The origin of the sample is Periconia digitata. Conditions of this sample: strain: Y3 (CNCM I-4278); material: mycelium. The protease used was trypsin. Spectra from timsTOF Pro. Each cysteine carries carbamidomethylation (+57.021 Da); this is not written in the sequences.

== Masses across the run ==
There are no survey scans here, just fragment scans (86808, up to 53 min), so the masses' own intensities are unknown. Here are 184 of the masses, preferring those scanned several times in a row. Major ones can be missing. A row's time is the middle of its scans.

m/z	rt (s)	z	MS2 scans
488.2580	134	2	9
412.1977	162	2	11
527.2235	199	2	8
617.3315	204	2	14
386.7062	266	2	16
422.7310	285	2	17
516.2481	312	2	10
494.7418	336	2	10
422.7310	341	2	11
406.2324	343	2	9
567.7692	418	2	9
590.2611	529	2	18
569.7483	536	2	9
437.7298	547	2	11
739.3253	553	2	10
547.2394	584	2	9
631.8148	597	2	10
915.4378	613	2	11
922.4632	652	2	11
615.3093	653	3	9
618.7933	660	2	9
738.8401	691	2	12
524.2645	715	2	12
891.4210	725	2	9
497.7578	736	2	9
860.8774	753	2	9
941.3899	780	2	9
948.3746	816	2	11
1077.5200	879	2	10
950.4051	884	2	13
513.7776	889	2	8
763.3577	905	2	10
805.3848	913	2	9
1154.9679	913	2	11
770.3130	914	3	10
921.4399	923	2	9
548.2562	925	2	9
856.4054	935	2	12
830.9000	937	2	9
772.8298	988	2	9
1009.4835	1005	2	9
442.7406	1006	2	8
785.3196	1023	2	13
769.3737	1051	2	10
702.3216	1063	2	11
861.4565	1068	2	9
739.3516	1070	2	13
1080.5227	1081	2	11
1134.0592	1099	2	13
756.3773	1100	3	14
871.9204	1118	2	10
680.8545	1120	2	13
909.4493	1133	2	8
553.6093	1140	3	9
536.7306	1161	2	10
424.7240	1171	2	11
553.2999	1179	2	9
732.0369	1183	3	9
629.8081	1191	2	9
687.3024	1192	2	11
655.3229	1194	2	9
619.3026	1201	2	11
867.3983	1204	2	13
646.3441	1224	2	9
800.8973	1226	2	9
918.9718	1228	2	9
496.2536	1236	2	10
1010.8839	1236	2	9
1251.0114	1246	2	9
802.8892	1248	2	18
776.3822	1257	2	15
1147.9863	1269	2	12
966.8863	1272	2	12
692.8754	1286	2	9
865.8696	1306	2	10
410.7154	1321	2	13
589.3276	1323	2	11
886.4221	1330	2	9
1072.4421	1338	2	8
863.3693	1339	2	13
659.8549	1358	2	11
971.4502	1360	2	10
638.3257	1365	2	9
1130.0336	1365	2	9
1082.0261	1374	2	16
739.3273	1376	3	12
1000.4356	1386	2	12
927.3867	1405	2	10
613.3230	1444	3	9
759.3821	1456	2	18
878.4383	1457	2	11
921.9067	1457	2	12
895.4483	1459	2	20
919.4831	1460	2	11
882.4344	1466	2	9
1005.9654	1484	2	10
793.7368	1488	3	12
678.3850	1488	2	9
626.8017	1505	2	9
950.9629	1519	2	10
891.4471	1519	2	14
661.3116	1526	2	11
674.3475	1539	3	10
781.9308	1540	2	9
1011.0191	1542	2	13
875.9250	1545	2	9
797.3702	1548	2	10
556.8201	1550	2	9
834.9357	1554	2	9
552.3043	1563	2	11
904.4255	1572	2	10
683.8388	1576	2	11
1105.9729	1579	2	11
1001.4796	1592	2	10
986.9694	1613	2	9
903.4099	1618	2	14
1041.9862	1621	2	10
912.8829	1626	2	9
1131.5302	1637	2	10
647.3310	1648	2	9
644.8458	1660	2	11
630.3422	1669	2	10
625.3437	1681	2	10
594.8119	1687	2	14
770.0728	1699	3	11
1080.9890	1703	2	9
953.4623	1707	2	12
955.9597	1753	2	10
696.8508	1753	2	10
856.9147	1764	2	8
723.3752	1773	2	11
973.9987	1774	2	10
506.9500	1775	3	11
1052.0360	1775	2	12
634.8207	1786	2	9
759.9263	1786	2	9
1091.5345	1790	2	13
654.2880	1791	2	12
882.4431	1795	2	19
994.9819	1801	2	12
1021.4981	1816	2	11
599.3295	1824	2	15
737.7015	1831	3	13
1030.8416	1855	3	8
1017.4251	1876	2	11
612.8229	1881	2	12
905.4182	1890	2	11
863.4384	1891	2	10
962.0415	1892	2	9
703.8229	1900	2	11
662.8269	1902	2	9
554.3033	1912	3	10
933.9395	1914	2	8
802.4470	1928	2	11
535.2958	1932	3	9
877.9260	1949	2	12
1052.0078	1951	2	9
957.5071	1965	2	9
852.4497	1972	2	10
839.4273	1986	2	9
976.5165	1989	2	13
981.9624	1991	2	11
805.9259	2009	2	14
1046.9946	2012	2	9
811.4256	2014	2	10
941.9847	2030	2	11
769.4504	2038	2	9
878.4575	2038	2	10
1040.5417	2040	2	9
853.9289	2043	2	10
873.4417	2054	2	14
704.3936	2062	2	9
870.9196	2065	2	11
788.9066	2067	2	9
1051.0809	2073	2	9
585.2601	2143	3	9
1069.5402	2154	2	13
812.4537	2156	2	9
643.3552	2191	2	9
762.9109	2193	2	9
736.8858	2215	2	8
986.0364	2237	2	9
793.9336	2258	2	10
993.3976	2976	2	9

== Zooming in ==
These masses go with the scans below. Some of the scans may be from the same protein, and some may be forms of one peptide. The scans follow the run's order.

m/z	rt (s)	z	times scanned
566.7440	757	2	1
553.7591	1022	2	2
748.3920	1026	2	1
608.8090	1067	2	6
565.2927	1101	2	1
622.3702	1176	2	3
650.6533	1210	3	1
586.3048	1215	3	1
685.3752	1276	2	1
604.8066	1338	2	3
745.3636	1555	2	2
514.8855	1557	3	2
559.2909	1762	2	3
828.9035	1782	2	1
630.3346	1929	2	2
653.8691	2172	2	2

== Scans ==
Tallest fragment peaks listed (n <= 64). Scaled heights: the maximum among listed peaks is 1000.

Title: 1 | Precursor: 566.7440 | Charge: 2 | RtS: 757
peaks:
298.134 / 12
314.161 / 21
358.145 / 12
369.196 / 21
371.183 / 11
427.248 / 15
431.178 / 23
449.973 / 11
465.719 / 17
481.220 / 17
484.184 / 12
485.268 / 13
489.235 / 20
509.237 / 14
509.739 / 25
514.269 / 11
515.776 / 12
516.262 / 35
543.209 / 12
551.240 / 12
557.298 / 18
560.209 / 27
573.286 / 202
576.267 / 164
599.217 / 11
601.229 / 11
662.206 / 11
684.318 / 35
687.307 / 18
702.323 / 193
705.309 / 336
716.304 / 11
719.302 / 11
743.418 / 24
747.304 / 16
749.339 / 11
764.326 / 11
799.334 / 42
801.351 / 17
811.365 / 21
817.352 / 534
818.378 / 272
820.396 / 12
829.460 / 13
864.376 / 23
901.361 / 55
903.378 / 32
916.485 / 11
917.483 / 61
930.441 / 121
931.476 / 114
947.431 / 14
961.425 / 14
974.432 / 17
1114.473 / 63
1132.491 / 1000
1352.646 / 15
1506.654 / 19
Fragment ions: y3 +HGR at 369.196 | y4 +F at 516.262 | y5 +G at 573.286 | y6 +E at 702.323 | y7 +D at 817.352 | y8 +L at 930.441 | y8^2 at 465.719 | y9^2 +S at 509.237 | b4 at 431.178 | b5 +E at 560.209 | b8 +GFH at 901.361 | y6-H2O at 684.318 | y7-H2O at 799.334 | b3-H2O at 298.134 | b6-H2O at 599.217 | parent at 1132.491
Top hit: DSLDEGFHGR
Estimated confidence: secure
Competing matches: none found
From: Mmc1 C-terminal domain-containing protein (PDIGIT_LOCUS2692, A0A9W4U593)
Likely co-fragmented peptide: AEILESEGQR/2 at m/z 566.28, with b4 at 427.248 | y4 at 489.235 | y5 at 576.267 | y6 at 705.309 | y8 at 931.476

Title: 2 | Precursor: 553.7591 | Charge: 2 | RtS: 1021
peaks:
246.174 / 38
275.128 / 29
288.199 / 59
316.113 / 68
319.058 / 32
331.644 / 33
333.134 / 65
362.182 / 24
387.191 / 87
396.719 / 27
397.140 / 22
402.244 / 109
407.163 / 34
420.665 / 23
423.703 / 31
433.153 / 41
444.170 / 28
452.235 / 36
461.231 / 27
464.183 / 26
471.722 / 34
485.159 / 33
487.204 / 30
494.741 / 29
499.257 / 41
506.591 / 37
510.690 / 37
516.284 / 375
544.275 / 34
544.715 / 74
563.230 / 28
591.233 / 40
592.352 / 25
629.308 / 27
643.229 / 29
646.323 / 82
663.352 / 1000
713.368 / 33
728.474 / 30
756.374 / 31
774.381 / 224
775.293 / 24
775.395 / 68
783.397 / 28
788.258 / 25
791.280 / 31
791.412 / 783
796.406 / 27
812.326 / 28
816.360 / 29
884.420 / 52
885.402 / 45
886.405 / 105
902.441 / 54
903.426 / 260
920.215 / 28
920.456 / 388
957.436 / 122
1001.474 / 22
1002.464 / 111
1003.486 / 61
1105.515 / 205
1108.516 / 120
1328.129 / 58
Fragment ions: y2 +LR at 288.199 | y3 +N at 402.244 | y4 +N at 516.284 | y5 +F at 663.352 | y6 +Q at 791.412 | y7 +E at 920.456 | b3 +DAE at 316.113 | b4 +Q at 444.170 | b5 +F at 591.233 | y4-NH3 at 499.257 | y5-NH3 at 646.323 | y6-NH3 at 774.381 | y7-H2O at 902.441 | y7-NH3 at 903.426
Top hit: DAEQFNNLR
Estimated confidence: secure
Competing matches: none found
From: Mmc1 C-terminal domain-containing protein (PDIGIT_LOCUS2692, A0A9W4U593)

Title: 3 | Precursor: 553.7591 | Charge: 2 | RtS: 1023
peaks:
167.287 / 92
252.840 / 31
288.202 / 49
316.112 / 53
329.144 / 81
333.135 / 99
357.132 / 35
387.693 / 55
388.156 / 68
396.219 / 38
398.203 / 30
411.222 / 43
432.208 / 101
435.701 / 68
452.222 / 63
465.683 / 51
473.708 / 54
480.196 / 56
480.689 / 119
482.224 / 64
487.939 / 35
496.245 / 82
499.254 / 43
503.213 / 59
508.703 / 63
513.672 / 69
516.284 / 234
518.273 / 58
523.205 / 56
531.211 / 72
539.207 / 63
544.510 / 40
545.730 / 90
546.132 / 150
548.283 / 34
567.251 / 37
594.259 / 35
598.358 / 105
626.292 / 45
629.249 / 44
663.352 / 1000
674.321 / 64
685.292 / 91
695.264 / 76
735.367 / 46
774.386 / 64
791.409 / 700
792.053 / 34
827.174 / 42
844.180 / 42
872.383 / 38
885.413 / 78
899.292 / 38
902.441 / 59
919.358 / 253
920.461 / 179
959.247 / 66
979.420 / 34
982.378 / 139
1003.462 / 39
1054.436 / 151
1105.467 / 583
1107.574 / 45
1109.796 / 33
The same precursor as scan 2 and at about the same time. Recurring here: that scan's b3, y2, y4, y5, y6 and y7.
Fragment ions: y2 +LR at 288.202 | y4 +NN at 516.284 | y5 +F at 663.352 | y6 +Q at 791.409 | y7 +E at 920.461 | y8^2 +A at 496.245 | b3 +DAE at 316.112 | y4-NH3 at 499.254 | y6-NH3 at 774.386 | y6-NH3^2 at 387.693 | y7-H2O at 902.441 | y7-NH3^2 at 452.222 | internal AEQ at 329.144
Top hit: DAEQFNNLR
Estimated confidence: secure
Competing matches: none found
From: Mmc1 C-terminal domain-containing protein (PDIGIT_LOCUS2692, A0A9W4U593)

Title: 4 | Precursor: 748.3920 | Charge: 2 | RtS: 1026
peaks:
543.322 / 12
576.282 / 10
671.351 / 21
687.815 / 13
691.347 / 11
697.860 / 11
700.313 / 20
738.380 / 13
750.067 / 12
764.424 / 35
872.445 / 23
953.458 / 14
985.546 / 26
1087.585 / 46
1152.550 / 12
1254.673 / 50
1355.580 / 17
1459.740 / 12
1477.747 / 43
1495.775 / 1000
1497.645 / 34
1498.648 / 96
Fragment ions: y5 at 543.322 | y8 +NSQ at 872.445 | y9 +L at 985.546 | y12 +PAT at 1254.673 | y13^2 +S at 671.351 | b8 at 738.380 | b10 +SQ at 953.458 | y14-NH3^2 at 691.347 | parent at 1495.775
Top hit: PGSPATLNSQPGLTR
Estimated confidence: probable
Competing matches: none found
From: Uncharacterized protein (PDIGIT_LOCUS13406, A0A9W4UQ28)

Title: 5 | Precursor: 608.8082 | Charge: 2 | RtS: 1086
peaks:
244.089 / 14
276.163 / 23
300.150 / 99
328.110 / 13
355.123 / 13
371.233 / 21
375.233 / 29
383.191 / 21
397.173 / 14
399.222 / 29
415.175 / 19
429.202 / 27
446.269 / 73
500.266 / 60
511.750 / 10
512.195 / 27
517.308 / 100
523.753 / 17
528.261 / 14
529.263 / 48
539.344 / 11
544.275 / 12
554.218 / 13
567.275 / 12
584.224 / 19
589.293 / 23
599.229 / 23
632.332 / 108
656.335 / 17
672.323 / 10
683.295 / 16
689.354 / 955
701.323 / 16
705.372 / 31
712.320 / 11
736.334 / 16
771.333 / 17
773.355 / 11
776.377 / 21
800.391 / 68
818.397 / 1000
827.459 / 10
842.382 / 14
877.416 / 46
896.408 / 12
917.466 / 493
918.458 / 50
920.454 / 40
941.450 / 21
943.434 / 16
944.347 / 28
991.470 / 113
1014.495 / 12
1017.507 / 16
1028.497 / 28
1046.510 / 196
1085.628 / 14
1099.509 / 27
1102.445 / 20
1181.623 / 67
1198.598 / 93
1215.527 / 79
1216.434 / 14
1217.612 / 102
Fragment ions: y2 +TR at 276.163 | y3 +V at 375.233 | y4 +A at 446.269 | y5 +A at 517.308 | y6 +D at 632.332 | y7 +G at 689.354 | y8 +E at 818.397 | y9 +V at 917.466 | y10 +E at 1046.510 | y10^2 at 523.753 | b3 +GLE at 300.150 | b4 +V at 399.222 | b5 +E at 528.261 | b8 +GDA at 771.333 | b9 +A at 842.382 | b10 +V at 941.450 | y7-NH3 at 672.323 | y8-H2O at 800.391 | y10-H2O at 1028.497 | b6-H2O at 567.275 | a5 at 500.266 | internal GDA at 244.089
Top hit: GLEVEGDAAVTR
Estimated confidence: secure
Competing matches: none found
From: Mmc1 C-terminal domain-containing protein (PDIGIT_LOCUS2692, A0A9W4U593)

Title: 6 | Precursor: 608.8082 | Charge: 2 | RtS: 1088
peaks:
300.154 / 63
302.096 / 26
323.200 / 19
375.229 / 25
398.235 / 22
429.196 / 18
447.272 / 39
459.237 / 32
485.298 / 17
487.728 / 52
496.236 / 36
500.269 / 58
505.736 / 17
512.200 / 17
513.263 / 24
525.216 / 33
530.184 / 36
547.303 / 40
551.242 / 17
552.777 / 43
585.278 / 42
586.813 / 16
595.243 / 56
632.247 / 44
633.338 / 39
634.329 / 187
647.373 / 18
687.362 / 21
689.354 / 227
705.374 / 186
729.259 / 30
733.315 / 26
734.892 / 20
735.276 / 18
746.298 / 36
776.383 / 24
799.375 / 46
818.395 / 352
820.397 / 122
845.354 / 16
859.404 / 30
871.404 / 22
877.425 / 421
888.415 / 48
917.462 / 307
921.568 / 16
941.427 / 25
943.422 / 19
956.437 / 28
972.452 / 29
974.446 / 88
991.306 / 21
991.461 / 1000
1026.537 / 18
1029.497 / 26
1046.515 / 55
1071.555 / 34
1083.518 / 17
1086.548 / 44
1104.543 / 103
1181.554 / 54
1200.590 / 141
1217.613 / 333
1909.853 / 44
Same precursor as scan 5 and at about the same time. The peaks in common include scan 5's b3, y3, y7, y8, y9 and y10.
Fragment ions: y3 +VTR at 375.229 | y7 at 689.354 | y8 +E at 818.395 | y9 +V at 917.462 | y9^2 at 459.237 | y10 +E at 1046.515 | b3 +GLE at 300.154 | b6 +VEG at 585.278 | internal EGD at 302.096
Top hit: GLEVEGDAAVTR
Estimated confidence: secure
Competing matches: none found
From: Mmc1 C-terminal domain-containing protein (PDIGIT_LOCUS2692, A0A9W4U593)

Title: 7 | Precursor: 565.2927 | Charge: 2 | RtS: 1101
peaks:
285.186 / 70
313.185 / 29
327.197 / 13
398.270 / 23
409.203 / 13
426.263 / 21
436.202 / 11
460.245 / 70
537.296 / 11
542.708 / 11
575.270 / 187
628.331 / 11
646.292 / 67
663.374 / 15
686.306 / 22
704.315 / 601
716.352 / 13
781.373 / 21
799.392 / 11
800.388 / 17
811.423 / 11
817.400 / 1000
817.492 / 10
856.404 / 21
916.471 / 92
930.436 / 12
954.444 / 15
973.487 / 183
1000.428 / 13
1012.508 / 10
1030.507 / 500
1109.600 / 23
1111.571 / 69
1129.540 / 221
Fragment ions: y4 at 460.245 | y5 +D at 575.270 | y6 +E at 704.315 | y7 +L at 817.400 | y7^2 at 409.203 | y8 +V at 916.471 | y9 +G at 973.487 | y10 +G at 1030.507 | b4 at 313.185 | b5 +L at 426.263 | b8 +EDE at 799.392 | b9 +G at 856.404 | y6-H2O at 686.306 | y7-NH3 at 800.388 | y10-H2O at 1012.508 | b6-H2O at 537.296 | b8-H2O at 781.373 | a5 at 398.270
Top hit: VGGVLEDEGVR
Estimated confidence: secure
Competing matches: none found
From: Mmc1 C-terminal domain-containing protein (PDIGIT_LOCUS2692, A0A9W4U593)

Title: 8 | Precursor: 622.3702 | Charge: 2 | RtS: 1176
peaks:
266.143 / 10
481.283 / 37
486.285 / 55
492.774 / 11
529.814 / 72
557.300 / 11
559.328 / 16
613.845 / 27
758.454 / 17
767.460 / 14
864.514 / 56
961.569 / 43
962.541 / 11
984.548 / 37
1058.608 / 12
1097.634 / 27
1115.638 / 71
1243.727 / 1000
Fragment ions: y4 at 486.285 | y7 +PAL at 767.460 | y8 +P at 864.514 | y9 +P at 961.569 | y9^2 at 481.283 | y10 +P at 1058.608 | y10^2 at 529.814 | y11 +G at 1115.638 | b8 at 758.454 | b10 +PE at 984.548 | b10^2 at 492.774 | b11 +L at 1097.634 | b3-NH3 at 266.143 | b6-NH3 at 557.300 | parent-NH3^2 at 613.845 | parent at 1243.727
Top hit: KGPPPPALPELK
Estimated confidence: secure
Competing matches: none found
From: Uncharacterized protein (PDIGIT_LOCUS13406, A0A9W4UQ28)

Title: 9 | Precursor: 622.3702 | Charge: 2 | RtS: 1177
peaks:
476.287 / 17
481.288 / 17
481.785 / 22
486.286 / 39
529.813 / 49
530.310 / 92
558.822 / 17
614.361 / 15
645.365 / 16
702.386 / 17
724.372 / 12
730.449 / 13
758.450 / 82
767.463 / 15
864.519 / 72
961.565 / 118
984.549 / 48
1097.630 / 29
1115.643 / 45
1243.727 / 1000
The same precursor as scan 8 and at about the same time. The peaks in common include that scan's b11, y4, y7, y8, y9, y9^2, y10^2 and y11.
Fragment ions: y4 at 486.286 | y7 +PAL at 767.463 | y8 +P at 864.519 | y9 +P at 961.565 | y9^2 at 481.288 | y10^2 +P at 529.813 | y11 +G at 1115.643 | b7 at 645.365 | b8 +L at 758.450 | b10 +PE at 984.549 | b11 +L at 1097.630 | parent at 1243.727 | internal PPPAL at 476.287
Top hit: KGPPPPALPELK
Estimated confidence: secure
Competing matches: none found
From: Uncharacterized protein (PDIGIT_LOCUS13406, A0A9W4UQ28)

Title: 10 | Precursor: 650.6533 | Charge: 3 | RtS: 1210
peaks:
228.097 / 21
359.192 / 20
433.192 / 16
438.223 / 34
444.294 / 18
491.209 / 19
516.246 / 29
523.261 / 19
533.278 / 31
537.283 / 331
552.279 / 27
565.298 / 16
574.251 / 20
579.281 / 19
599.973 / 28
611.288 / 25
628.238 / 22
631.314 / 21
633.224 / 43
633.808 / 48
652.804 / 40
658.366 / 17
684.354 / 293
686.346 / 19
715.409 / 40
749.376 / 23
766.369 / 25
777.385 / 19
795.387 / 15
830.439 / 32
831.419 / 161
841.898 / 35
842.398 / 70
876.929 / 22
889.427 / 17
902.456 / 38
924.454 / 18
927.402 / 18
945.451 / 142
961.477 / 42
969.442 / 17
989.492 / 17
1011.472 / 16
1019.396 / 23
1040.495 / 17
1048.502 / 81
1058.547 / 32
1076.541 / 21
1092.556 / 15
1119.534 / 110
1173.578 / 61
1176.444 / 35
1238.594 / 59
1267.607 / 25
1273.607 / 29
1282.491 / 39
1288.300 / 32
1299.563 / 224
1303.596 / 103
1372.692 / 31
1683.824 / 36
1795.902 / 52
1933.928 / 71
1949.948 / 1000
Fragment ions: y4 at 537.283 | y5 +F at 684.354 | y6 +F at 831.419 | y7 +A at 902.456 | y8 +S at 989.492 | y9 +S at 1076.541 | y10 +P at 1173.578 | y12^2 +PT at 686.346 | y15^2 +SSH at 841.898 | y16 +L at 1795.902 | b6 at 579.281 | b8 +PT at 777.385 | b10 +PS at 961.477 | b11 +S at 1048.502 | b12 +A at 1119.534 | b13^2 +F at 633.808 | y16-H2O^2 at 889.427 | parent at 1949.948 | y15^2 13C at 842.398
Top hit: GPLSSHPTPSSAFFPQHR
Estimated confidence: secure
Competing matches: none found
From: Uncharacterized protein (PDIGIT_LOCUS13406, A0A9W4UQ28)

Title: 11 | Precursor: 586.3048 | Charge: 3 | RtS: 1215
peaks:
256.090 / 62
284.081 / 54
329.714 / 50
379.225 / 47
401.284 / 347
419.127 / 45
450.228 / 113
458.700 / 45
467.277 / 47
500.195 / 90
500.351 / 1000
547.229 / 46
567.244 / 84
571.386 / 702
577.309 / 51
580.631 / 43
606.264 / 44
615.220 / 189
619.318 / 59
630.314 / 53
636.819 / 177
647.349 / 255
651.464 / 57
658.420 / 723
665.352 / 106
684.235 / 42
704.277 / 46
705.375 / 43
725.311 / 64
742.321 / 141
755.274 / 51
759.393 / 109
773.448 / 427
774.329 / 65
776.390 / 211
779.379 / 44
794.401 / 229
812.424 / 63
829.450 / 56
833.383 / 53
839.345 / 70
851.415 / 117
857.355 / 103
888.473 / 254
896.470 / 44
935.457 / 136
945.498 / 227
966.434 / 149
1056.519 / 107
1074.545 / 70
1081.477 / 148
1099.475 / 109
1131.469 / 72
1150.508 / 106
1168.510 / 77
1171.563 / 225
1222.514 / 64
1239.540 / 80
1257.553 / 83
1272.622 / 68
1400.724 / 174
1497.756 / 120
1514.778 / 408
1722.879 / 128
Fragment ions: y3 +LIR at 401.284 | y4 +V at 500.351 | y5 +A at 571.386 | y6 +S at 658.420 | y6^2 at 329.714 | y7 +D at 773.448 | y8 +D at 888.473 | y9 +G at 945.498 | y10 +E at 1074.545 | y12 +PT at 1272.622 | y12^2 at 636.819 | y13 +K at 1400.724 | y14 +N at 1514.778 | b7 at 812.424 | b10 +GDD at 1099.475 | b12 +SA at 1257.553 | y10-H2O at 1056.519 | y14-NH3 at 1497.756 | b6-H2O at 665.352 | b7-H2O at 794.401 | b8-H2O at 851.415 | b9-H2O at 966.434 | b10-H2O at 1081.477 | b11-H2O at 1168.510 | b12-H2O at 1239.540 | parent-NH3^3 at 580.631 | internal PTEGD at 500.195 | internal PTEGDD at 615.220
Top hit: ELNKPTEGDDSAVLIR
Estimated confidence: secure
Competing matches: none found
From: Mmc1 C-terminal domain-containing protein (PDIGIT_LOCUS2692, A0A9W4U593)

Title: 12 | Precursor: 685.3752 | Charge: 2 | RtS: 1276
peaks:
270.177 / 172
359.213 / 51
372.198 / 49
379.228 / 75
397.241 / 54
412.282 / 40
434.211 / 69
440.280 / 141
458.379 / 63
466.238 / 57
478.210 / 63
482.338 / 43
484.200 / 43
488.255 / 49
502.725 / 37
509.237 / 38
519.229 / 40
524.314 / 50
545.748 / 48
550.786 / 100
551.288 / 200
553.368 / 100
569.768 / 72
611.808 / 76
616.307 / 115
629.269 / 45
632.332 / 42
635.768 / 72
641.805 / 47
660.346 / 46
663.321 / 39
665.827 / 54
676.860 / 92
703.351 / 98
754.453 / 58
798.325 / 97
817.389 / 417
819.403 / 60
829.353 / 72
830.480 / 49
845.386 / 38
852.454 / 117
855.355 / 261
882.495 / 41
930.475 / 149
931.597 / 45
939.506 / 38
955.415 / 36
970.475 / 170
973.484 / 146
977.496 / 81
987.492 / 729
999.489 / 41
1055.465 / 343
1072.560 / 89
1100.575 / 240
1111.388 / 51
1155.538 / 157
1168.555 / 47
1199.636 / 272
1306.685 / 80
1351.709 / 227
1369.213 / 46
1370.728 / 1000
Fragment ions: y5 at 488.255 | y6 +Q at 616.307 | y7 +S at 703.351 | y8 +N at 817.389 | y9 +L at 930.475 | y10 +G at 987.492 | y11 +L at 1100.575 | y11^2 at 550.786 | y12 +V at 1199.636 | b3 +VAV at 270.177 | b5 +LG at 440.280 | b6 +L at 553.368 | b8 +NS at 754.453 | b9 +Q at 882.495 | b10 +G at 939.506 | y10-NH3 at 970.475 | parent-NH3^2 at 676.860
Top hit: VAVLGLNSQGGAQR
Estimated confidence: secure
Competing matches: none found
From: Mmc1 C-terminal domain-containing protein (PDIGIT_LOCUS2692, A0A9W4U593)

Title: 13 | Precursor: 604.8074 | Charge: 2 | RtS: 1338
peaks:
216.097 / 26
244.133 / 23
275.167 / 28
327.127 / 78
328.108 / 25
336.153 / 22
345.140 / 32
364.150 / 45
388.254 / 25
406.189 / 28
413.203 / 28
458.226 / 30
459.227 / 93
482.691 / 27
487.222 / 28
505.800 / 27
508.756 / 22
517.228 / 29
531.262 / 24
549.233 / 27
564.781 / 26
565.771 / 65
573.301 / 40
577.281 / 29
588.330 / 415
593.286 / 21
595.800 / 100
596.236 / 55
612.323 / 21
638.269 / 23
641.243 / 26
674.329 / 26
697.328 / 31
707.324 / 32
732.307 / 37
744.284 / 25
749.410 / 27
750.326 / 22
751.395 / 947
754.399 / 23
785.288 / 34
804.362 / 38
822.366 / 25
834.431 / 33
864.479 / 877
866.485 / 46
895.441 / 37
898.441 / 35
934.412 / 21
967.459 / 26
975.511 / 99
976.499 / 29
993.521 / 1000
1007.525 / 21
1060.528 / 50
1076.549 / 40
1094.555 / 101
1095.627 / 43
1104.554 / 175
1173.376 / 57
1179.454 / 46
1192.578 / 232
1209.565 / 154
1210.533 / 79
Fragment ions: y2 +QK at 275.167 | y3 +L at 388.254 | y5 +EA at 588.330 | y6 +Y at 751.395 | y7 +L at 864.479 | y8 +E at 993.521 | y9 +T at 1094.555 | b2 +NT at 216.097 | b3 +E at 345.140 | b4 +L at 458.226 | b6 +YE at 750.326 | y8-H2O at 975.511 | y8-NH3 at 976.499 | y9-H2O at 1076.549 | b3-H2O at 327.127 | b3-NH3 at 328.108 | parent-H2O^2 at 595.800 | internal YEA at 364.150
Top hit: NTELYEALQK
Estimated confidence: secure
Competing matches: none found
From: Mmc1 C-terminal domain-containing protein (PDIGIT_LOCUS2692, A0A9W4U593)

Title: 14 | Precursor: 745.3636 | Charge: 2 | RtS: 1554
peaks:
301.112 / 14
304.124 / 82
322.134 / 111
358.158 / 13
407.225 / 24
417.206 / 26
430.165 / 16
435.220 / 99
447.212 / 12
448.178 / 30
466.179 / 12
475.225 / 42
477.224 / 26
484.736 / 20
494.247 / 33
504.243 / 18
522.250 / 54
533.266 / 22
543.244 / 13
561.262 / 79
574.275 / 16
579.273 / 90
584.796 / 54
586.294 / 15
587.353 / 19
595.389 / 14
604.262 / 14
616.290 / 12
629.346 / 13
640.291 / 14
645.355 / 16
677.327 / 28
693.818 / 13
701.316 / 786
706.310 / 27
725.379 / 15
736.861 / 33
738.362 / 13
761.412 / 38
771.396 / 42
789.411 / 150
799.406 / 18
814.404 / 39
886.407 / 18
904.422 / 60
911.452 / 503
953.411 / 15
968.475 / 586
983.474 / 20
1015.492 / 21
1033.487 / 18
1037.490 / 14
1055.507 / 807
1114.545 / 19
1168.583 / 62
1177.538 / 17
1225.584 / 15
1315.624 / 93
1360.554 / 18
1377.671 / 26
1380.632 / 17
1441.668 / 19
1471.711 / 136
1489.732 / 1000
Fragment ions: y4 at 475.225 | y5 +E at 604.262 | y6 +P at 701.316 | y7 +I at 814.404 | y8 +P at 911.452 | y9 +G at 968.475 | y9^2 at 484.736 | y10 +S at 1055.507 | y11 +I at 1168.583 | y11^2 at 584.796 | b3 +SSF at 322.134 | b4 +I at 435.220 | b5 +S at 522.250 | b6 +G at 579.273 | b8 +PI at 789.411 | b10 +PE at 1015.492 | b13 +GNE at 1315.624 | y10-H2O at 1037.490 | b3-H2O at 304.124 | b4-H2O at 417.206 | b5-H2O at 504.243 | b6-H2O at 561.262 | b8-H2O at 771.396 | a4 at 407.225 | a8 at 761.412 | parent-NH3^2 at 736.861 | internal EGN at 301.112
Top hit: SSFISGPIPEGNER
Estimated confidence: secure
Competing matches: none found
From: Uncharacterized protein (PDIGIT_LOCUS13406, A0A9W4UQ28)

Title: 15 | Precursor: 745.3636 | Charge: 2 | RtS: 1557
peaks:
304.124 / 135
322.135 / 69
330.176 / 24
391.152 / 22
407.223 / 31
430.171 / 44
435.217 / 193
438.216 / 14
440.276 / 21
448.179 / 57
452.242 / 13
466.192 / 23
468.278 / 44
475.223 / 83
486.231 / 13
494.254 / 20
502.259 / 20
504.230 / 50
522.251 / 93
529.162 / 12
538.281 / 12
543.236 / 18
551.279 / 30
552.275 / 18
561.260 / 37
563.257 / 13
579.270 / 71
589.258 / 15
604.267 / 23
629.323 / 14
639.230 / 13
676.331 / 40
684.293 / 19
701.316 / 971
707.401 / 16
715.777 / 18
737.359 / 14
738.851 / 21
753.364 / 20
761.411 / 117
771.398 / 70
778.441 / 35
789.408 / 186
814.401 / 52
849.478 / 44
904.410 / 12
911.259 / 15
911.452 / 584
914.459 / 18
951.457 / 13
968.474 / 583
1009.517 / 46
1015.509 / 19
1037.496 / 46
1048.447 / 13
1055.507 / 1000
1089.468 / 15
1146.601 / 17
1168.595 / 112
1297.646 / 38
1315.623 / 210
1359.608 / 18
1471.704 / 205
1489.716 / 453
The same precursor as scan 14 and at about the same time. Shared peaks include scan 14's y4, y5, y6, y7, y8, y9, y10 and y11.
Fragment ions: y4 at 475.223 | y5 +E at 604.267 | y6 +P at 701.316 | y7 +I at 814.401 | y8 +P at 911.452 | y9 +G at 968.474 | y10 +S at 1055.507 | y11 +I at 1168.595 | b3 +SSF at 322.135 | b4 +I at 435.217 | b5 +S at 522.251 | b6 +G at 579.270 | b7 +P at 676.331 | b8 +I at 789.408 | b10 +PE at 1015.509 | b13 +GNE at 1315.623 | y6-NH3 at 684.293 | y9-NH3 at 951.457 | y10-H2O at 1037.496 | y12-H2O at 1297.646 | b3-H2O at 304.124 | b6-H2O at 561.260 | b8-H2O at 771.398 | a6 at 551.279 | a8 at 761.411 | parent at 1489.716
Top hit: SSFISGPIPEGNER
Estimated confidence: secure
Competing matches: none found
From: Uncharacterized protein (PDIGIT_LOCUS13406, A0A9W4UQ28)

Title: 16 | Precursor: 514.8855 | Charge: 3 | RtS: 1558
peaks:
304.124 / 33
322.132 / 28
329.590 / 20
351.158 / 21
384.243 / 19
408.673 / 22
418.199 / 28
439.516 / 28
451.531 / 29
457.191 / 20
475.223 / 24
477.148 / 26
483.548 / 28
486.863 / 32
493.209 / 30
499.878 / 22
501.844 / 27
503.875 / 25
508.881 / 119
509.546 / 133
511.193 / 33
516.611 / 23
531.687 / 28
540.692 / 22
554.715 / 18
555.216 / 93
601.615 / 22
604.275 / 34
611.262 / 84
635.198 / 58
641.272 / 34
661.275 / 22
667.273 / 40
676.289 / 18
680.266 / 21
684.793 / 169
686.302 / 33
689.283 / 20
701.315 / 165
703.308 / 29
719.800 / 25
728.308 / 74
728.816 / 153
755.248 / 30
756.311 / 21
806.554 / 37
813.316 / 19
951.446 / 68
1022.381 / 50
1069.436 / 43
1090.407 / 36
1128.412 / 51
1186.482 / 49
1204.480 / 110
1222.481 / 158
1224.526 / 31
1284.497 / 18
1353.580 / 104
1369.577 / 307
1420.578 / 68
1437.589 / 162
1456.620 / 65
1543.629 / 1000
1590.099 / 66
Fragment ions: no ion series assigned
Top hit: not identified

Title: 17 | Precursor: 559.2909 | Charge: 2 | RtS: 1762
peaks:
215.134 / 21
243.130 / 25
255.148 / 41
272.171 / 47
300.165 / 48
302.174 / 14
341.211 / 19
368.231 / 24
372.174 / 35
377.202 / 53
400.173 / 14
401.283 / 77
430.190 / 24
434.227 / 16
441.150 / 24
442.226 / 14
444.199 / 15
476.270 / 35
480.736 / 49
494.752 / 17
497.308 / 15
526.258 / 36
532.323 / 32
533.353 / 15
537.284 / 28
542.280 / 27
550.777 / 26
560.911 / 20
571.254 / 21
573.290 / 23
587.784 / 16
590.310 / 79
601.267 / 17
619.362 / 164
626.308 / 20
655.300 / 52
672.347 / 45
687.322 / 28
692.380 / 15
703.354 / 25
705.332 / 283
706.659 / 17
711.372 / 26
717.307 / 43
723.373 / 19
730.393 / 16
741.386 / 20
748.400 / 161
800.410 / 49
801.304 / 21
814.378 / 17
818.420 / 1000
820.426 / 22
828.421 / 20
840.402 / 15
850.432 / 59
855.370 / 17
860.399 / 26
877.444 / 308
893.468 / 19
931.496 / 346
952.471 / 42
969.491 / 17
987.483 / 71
Fragment ions: y3 +ETK at 377.202 | y4 +V at 476.270 | y5 +N at 590.310 | y6 +D at 705.332 | y7 +I at 818.420 | y8 +L at 931.496 | b2 +WL at 300.165 | b6 at 741.386 | y5-NH3 at 573.290 | y6-H2O at 687.322 | y7-H2O at 800.410 | b6-H2O at 723.373 | a2 at 272.171 | parent-NH3^2 at 550.777 | internal IDNV at 442.226
Top hit: WLIDNVETK
Estimated confidence: secure
Competing matches: none found
From: Mmc1 C-terminal domain-containing protein (PDIGIT_LOCUS2692, A0A9W4U593)
Likely co-fragmented peptide: ELEESMLLR/2 at m/z 560.28, with b2 at 243.130 | b3 at 372.174 | y3 at 401.283 | y4 at 532.323 | y6 at 748.400

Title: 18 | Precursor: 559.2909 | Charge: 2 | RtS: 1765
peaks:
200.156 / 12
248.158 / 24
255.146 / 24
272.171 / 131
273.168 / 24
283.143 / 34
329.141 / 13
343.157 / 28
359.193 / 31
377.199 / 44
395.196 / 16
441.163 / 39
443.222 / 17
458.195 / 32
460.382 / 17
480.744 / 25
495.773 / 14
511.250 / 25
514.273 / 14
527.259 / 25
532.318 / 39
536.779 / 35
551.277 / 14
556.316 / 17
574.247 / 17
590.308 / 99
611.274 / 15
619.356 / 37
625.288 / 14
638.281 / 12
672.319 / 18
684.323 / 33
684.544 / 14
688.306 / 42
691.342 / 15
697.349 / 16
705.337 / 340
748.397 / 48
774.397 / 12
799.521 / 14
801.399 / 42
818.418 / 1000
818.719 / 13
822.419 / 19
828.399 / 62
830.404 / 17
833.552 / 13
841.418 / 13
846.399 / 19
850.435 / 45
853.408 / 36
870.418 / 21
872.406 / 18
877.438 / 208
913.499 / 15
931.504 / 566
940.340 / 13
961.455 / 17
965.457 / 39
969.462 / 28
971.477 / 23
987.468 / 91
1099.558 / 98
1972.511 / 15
Same precursor as scan 17 and at about the same time. The peaks in common include scan 17's y3, y5, y6, y7 and y8.
Fragment ions: y2 +TK at 248.158 | y3 +E at 377.199 | y5 +NV at 590.308 | y6 +D at 705.337 | y7 +I at 818.418 | y8 +L at 931.504 | b7 at 870.418 | b8 +T at 971.477 | y3-H2O at 359.193 | y6-NH3 at 688.306 | y7-NH3 at 801.399 | y8-H2O at 913.499 | b5-NH3 at 625.288 | b7-NH3 at 853.408 | a2 at 272.171 | internal DNV at 329.141 | internal IDN at 343.157
Top hit: WLIDNVETK
Estimated confidence: secure
Competing matches: none found
From: Mmc1 C-terminal domain-containing protein (PDIGIT_LOCUS2692, A0A9W4U593)

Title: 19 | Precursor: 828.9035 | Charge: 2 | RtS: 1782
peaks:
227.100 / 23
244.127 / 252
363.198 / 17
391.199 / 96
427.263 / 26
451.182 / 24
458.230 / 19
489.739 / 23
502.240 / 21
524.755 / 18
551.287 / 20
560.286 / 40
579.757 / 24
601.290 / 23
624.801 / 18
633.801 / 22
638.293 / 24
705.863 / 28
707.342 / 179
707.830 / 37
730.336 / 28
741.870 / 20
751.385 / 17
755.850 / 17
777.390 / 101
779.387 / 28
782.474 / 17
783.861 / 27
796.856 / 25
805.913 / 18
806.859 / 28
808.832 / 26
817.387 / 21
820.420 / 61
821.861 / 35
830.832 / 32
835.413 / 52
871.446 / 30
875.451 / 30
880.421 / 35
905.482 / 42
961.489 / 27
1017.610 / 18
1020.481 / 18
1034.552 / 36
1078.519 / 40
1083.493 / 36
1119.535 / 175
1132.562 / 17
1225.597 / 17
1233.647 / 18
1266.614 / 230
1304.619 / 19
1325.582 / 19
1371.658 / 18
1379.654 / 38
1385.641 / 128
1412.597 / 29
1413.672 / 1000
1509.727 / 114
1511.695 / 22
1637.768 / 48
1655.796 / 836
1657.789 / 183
Against scan 10, the neutral mass is about 293.15 Da lighter. Recurring here: scan 10's b8, b10, b12 and b13^2. Moved by the same mass: that scan's y5 to 391.199 (y3 here), y10 to 880.421 (y8 here).
Fragment ions: y2 +PQ at 244.127 | y3 +F at 391.199 | y8 at 880.421 | y10 +PT at 1078.519 | b8 at 777.390 | b10 +PS at 961.489 | b11^2 +S at 524.755 | b12 +A at 1119.535 | b12^2 at 560.286 | b13 +F at 1266.614 | b13^2 at 633.801 | b14 +F at 1413.672 | b14^2 at 707.342 | y2-NH3 at 227.100 | y13-H2O at 1371.658 | b13-H2O^2 at 624.801
Top hit: GPLSSHPTPSSAFFPQ
Estimated confidence: favoured
Competing matches: none found
From: Uncharacterized protein (PDIGIT_LOCUS13406, A0A9W4UQ28), if the peptide is right

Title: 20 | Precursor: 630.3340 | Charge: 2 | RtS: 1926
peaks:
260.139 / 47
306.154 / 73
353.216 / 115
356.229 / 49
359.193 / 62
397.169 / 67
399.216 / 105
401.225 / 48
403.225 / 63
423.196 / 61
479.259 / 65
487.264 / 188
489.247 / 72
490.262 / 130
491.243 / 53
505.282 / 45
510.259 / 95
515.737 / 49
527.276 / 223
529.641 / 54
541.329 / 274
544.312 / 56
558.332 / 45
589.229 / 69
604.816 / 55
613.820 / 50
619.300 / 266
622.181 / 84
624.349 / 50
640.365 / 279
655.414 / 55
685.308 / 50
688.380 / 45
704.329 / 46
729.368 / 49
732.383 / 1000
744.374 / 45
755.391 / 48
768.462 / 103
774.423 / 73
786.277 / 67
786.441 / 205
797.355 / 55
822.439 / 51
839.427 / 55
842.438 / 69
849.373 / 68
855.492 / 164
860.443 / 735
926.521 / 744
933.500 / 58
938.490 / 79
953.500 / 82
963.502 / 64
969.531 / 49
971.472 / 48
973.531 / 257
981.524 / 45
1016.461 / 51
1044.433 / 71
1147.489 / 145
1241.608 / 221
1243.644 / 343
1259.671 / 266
Fragment ions: y3 +LDR at 403.225 | y4 +S at 490.262 | y5 +E at 619.300 | y6 +L at 732.383 | y7 +Q at 860.443 | y8 +L at 973.531 | y8^2 at 487.264 | b4 at 399.216 | b5 +Q at 527.276 | b6 +L at 640.365 | b9 +ESL at 969.531 | y7-H2O at 842.438 | b5-NH3 at 510.259 | b8-NH3 at 839.427
Top hit: GDILQLESLDR with an M+1 precursor
Estimated confidence: probable
Competing matches: none found
From: Major facilitator superfamily (MFS) profile domain-containing protein (PDIGIT_LOCUS10033, A0A9W4UKY2)

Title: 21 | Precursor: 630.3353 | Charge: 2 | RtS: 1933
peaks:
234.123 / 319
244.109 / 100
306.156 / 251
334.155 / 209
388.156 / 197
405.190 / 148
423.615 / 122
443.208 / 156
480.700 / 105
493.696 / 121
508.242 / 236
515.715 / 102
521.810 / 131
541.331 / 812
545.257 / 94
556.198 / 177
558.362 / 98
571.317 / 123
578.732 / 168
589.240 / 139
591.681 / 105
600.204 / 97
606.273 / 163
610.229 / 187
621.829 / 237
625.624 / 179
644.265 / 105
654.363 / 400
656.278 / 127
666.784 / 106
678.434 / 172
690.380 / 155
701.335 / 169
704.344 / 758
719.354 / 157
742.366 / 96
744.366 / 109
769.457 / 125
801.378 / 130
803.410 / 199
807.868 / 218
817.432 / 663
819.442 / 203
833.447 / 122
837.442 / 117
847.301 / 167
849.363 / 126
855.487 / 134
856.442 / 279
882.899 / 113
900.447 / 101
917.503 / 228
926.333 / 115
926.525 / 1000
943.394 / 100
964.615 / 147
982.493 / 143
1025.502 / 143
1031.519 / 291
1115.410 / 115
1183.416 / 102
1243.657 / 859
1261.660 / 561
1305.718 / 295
Fragment ions: y5 at 541.331 | y8 +SNL at 855.487 | y9 +A at 926.525 | b2 +WF at 334.155 | b3 +A at 405.190 | b5 +SN at 606.273 | b6 +L at 719.354 | b5-NH3 at 589.240 | b6-H2O at 701.335 | a2 at 306.156 | parent-NH3^2 at 621.829
Top hit: WFASNLPPLSK
Estimated confidence: probable
Competing matches: none found
From: Mmc1 C-terminal domain-containing protein (PDIGIT_LOCUS2692, A0A9W4U593)

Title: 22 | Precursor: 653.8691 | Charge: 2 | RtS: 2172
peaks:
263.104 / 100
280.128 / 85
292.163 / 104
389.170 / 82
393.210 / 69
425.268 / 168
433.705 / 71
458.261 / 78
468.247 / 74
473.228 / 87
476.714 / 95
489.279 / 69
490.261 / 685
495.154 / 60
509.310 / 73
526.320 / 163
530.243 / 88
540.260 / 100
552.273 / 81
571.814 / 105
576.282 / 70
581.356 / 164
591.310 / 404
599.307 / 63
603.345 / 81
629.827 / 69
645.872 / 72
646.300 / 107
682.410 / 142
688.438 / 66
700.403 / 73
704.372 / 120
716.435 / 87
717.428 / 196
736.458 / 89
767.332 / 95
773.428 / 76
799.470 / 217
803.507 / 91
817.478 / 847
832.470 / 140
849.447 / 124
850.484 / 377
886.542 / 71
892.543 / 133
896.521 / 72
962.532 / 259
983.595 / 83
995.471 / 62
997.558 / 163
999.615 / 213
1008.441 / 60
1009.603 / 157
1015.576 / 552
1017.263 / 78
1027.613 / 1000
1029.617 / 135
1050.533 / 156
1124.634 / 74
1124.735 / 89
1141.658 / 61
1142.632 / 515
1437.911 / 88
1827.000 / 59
Fragment ions: y2 +NF at 280.128 | y3 +I at 393.210 | y4 +P at 490.261 | y5 +T at 591.310 | y9 at 1015.576 | b2 +YK at 292.163 | b5 +PLT at 603.345 | b6 +L at 716.435 | b7 +T at 817.478 | b9 +PI at 1027.613 | b10 +N at 1141.658 | y2-NH3 at 263.104 | y9-H2O at 997.558 | b7-H2O at 799.470 | b8-H2O at 896.521 | b9-H2O at 1009.603 | b10-NH3 at 1124.634 | a6 at 688.438 | a9 at 999.615 | internal PLTLT at 526.320
Top hit: YKPLTLTPINF
Estimated confidence: secure
Competing matches: none found
From: Uncharacterized protein (PDIGIT_LOCUS13406, A0A9W4UQ28)

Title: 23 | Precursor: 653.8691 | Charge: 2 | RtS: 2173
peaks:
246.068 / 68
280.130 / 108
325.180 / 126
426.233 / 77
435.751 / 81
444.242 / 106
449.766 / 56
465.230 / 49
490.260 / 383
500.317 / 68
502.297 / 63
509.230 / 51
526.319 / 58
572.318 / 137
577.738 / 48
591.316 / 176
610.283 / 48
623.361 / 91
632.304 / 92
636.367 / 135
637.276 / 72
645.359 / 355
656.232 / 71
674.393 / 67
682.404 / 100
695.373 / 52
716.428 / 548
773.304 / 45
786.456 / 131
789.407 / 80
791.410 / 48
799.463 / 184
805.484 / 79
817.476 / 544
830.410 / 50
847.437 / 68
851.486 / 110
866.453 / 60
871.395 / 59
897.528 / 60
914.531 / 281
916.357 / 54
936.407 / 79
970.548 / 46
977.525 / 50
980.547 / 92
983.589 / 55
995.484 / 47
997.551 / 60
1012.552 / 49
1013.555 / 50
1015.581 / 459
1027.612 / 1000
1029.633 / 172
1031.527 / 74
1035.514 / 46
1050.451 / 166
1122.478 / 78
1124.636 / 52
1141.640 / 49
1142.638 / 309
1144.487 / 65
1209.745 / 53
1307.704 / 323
Same precursor as scan 22 and at about the same time. The peaks in common include that scan's b6, b7, b9, b10, y2, y4, y5 and y9.
Fragment ions: y2 +NF at 280.130 | y4 +PI at 490.260 | y5 +T at 591.316 | y9 at 1015.581 | b4 at 502.297 | b6 +TL at 716.428 | b7 +T at 817.476 | b8 +P at 914.531 | b9 +I at 1027.612 | b10 +N at 1141.640 | y9-H2O at 997.551 | b7-H2O at 799.463 | b10-NH3 at 1124.636 | parent-NH3^2 at 645.359 | internal TPIN at 426.233 | internal PLTLT at 526.319
Top hit: YKPLTLTPINF
Estimated confidence: secure
Competing matches: none found
From: Uncharacterized protein (PDIGIT_LOCUS13406, A0A9W4UQ28)

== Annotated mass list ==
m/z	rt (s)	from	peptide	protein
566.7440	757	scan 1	DSLDEGFHGR	Mmc1 C-terminal domain-containing protein (A0A9W4U593)
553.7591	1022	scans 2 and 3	DAEQFNNLR	Mmc1 C-terminal domain-containing protein (A0A9W4U593)
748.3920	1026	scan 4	PGSPATLNSQPGLTR	Uncharacterized protein (A0A9W4UQ28)
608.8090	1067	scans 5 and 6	GLEVEGDAAVTR	Mmc1 C-terminal domain-containing protein (A0A9W4U593)
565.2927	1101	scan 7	VGGVLEDEGVR	Mmc1 C-terminal domain-containing protein (A0A9W4U593)
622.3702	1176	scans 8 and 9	KGPPPPALPELK	Uncharacterized protein (A0A9W4UQ28)
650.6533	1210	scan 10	GPLSSHPTPSSAFFPQHR	Uncharacterized protein (A0A9W4UQ28)
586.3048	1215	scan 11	ELNKPTEGDDSAVLIR	Mmc1 C-terminal domain-containing protein (A0A9W4U593)
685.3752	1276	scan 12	VAVLGLNSQGGAQR	Mmc1 C-terminal domain-containing protein (A0A9W4U593)
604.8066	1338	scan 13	NTELYEALQK	Mmc1 C-terminal domain-containing protein (A0A9W4U593)
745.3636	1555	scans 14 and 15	SSFISGPIPEGNER	Uncharacterized protein (A0A9W4UQ28)
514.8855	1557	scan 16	unlabelled	-
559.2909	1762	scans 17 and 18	WLIDNVETK	Mmc1 C-terminal domain-containing protein (A0A9W4U593)
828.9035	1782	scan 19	GPLSSHPTPSSAFFPQ (uncertain)	Uncharacterized protein (A0A9W4UQ28), if the peptide is right
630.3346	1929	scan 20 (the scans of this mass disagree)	GDILQLESLDR with an M+1 precursor	Major facilitator superfamily (MFS) profile domain-containing protein (A0A9W4UKY2)
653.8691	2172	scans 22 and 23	YKPLTLTPINF	Uncharacterized protein (A0A9W4UQ28)

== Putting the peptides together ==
- Scans 1, 2, 3, 5, 6, 7, 11, 12, 13, 17, 18 and 21: 9 peptides of Mmc1 C-terminal domain-containing protein (PDIGIT_LOCUS2692, A0A9W4U593). These scans cover residues 65-74, 78-86, 94-119, 138-153, 308-327, 394-403 and 634-644 of its 665 residues.
- Scans 4, 8, 9, 10, 14, 15, 22 and 23: 5 peptides of Uncharacterized protein (PDIGIT_LOCUS13406, A0A9W4UQ28). These scans cover residues 6-16, 43-60, 123-137, 149-162 and 184-195 of its 216 residues. Scan 19 may belong here too.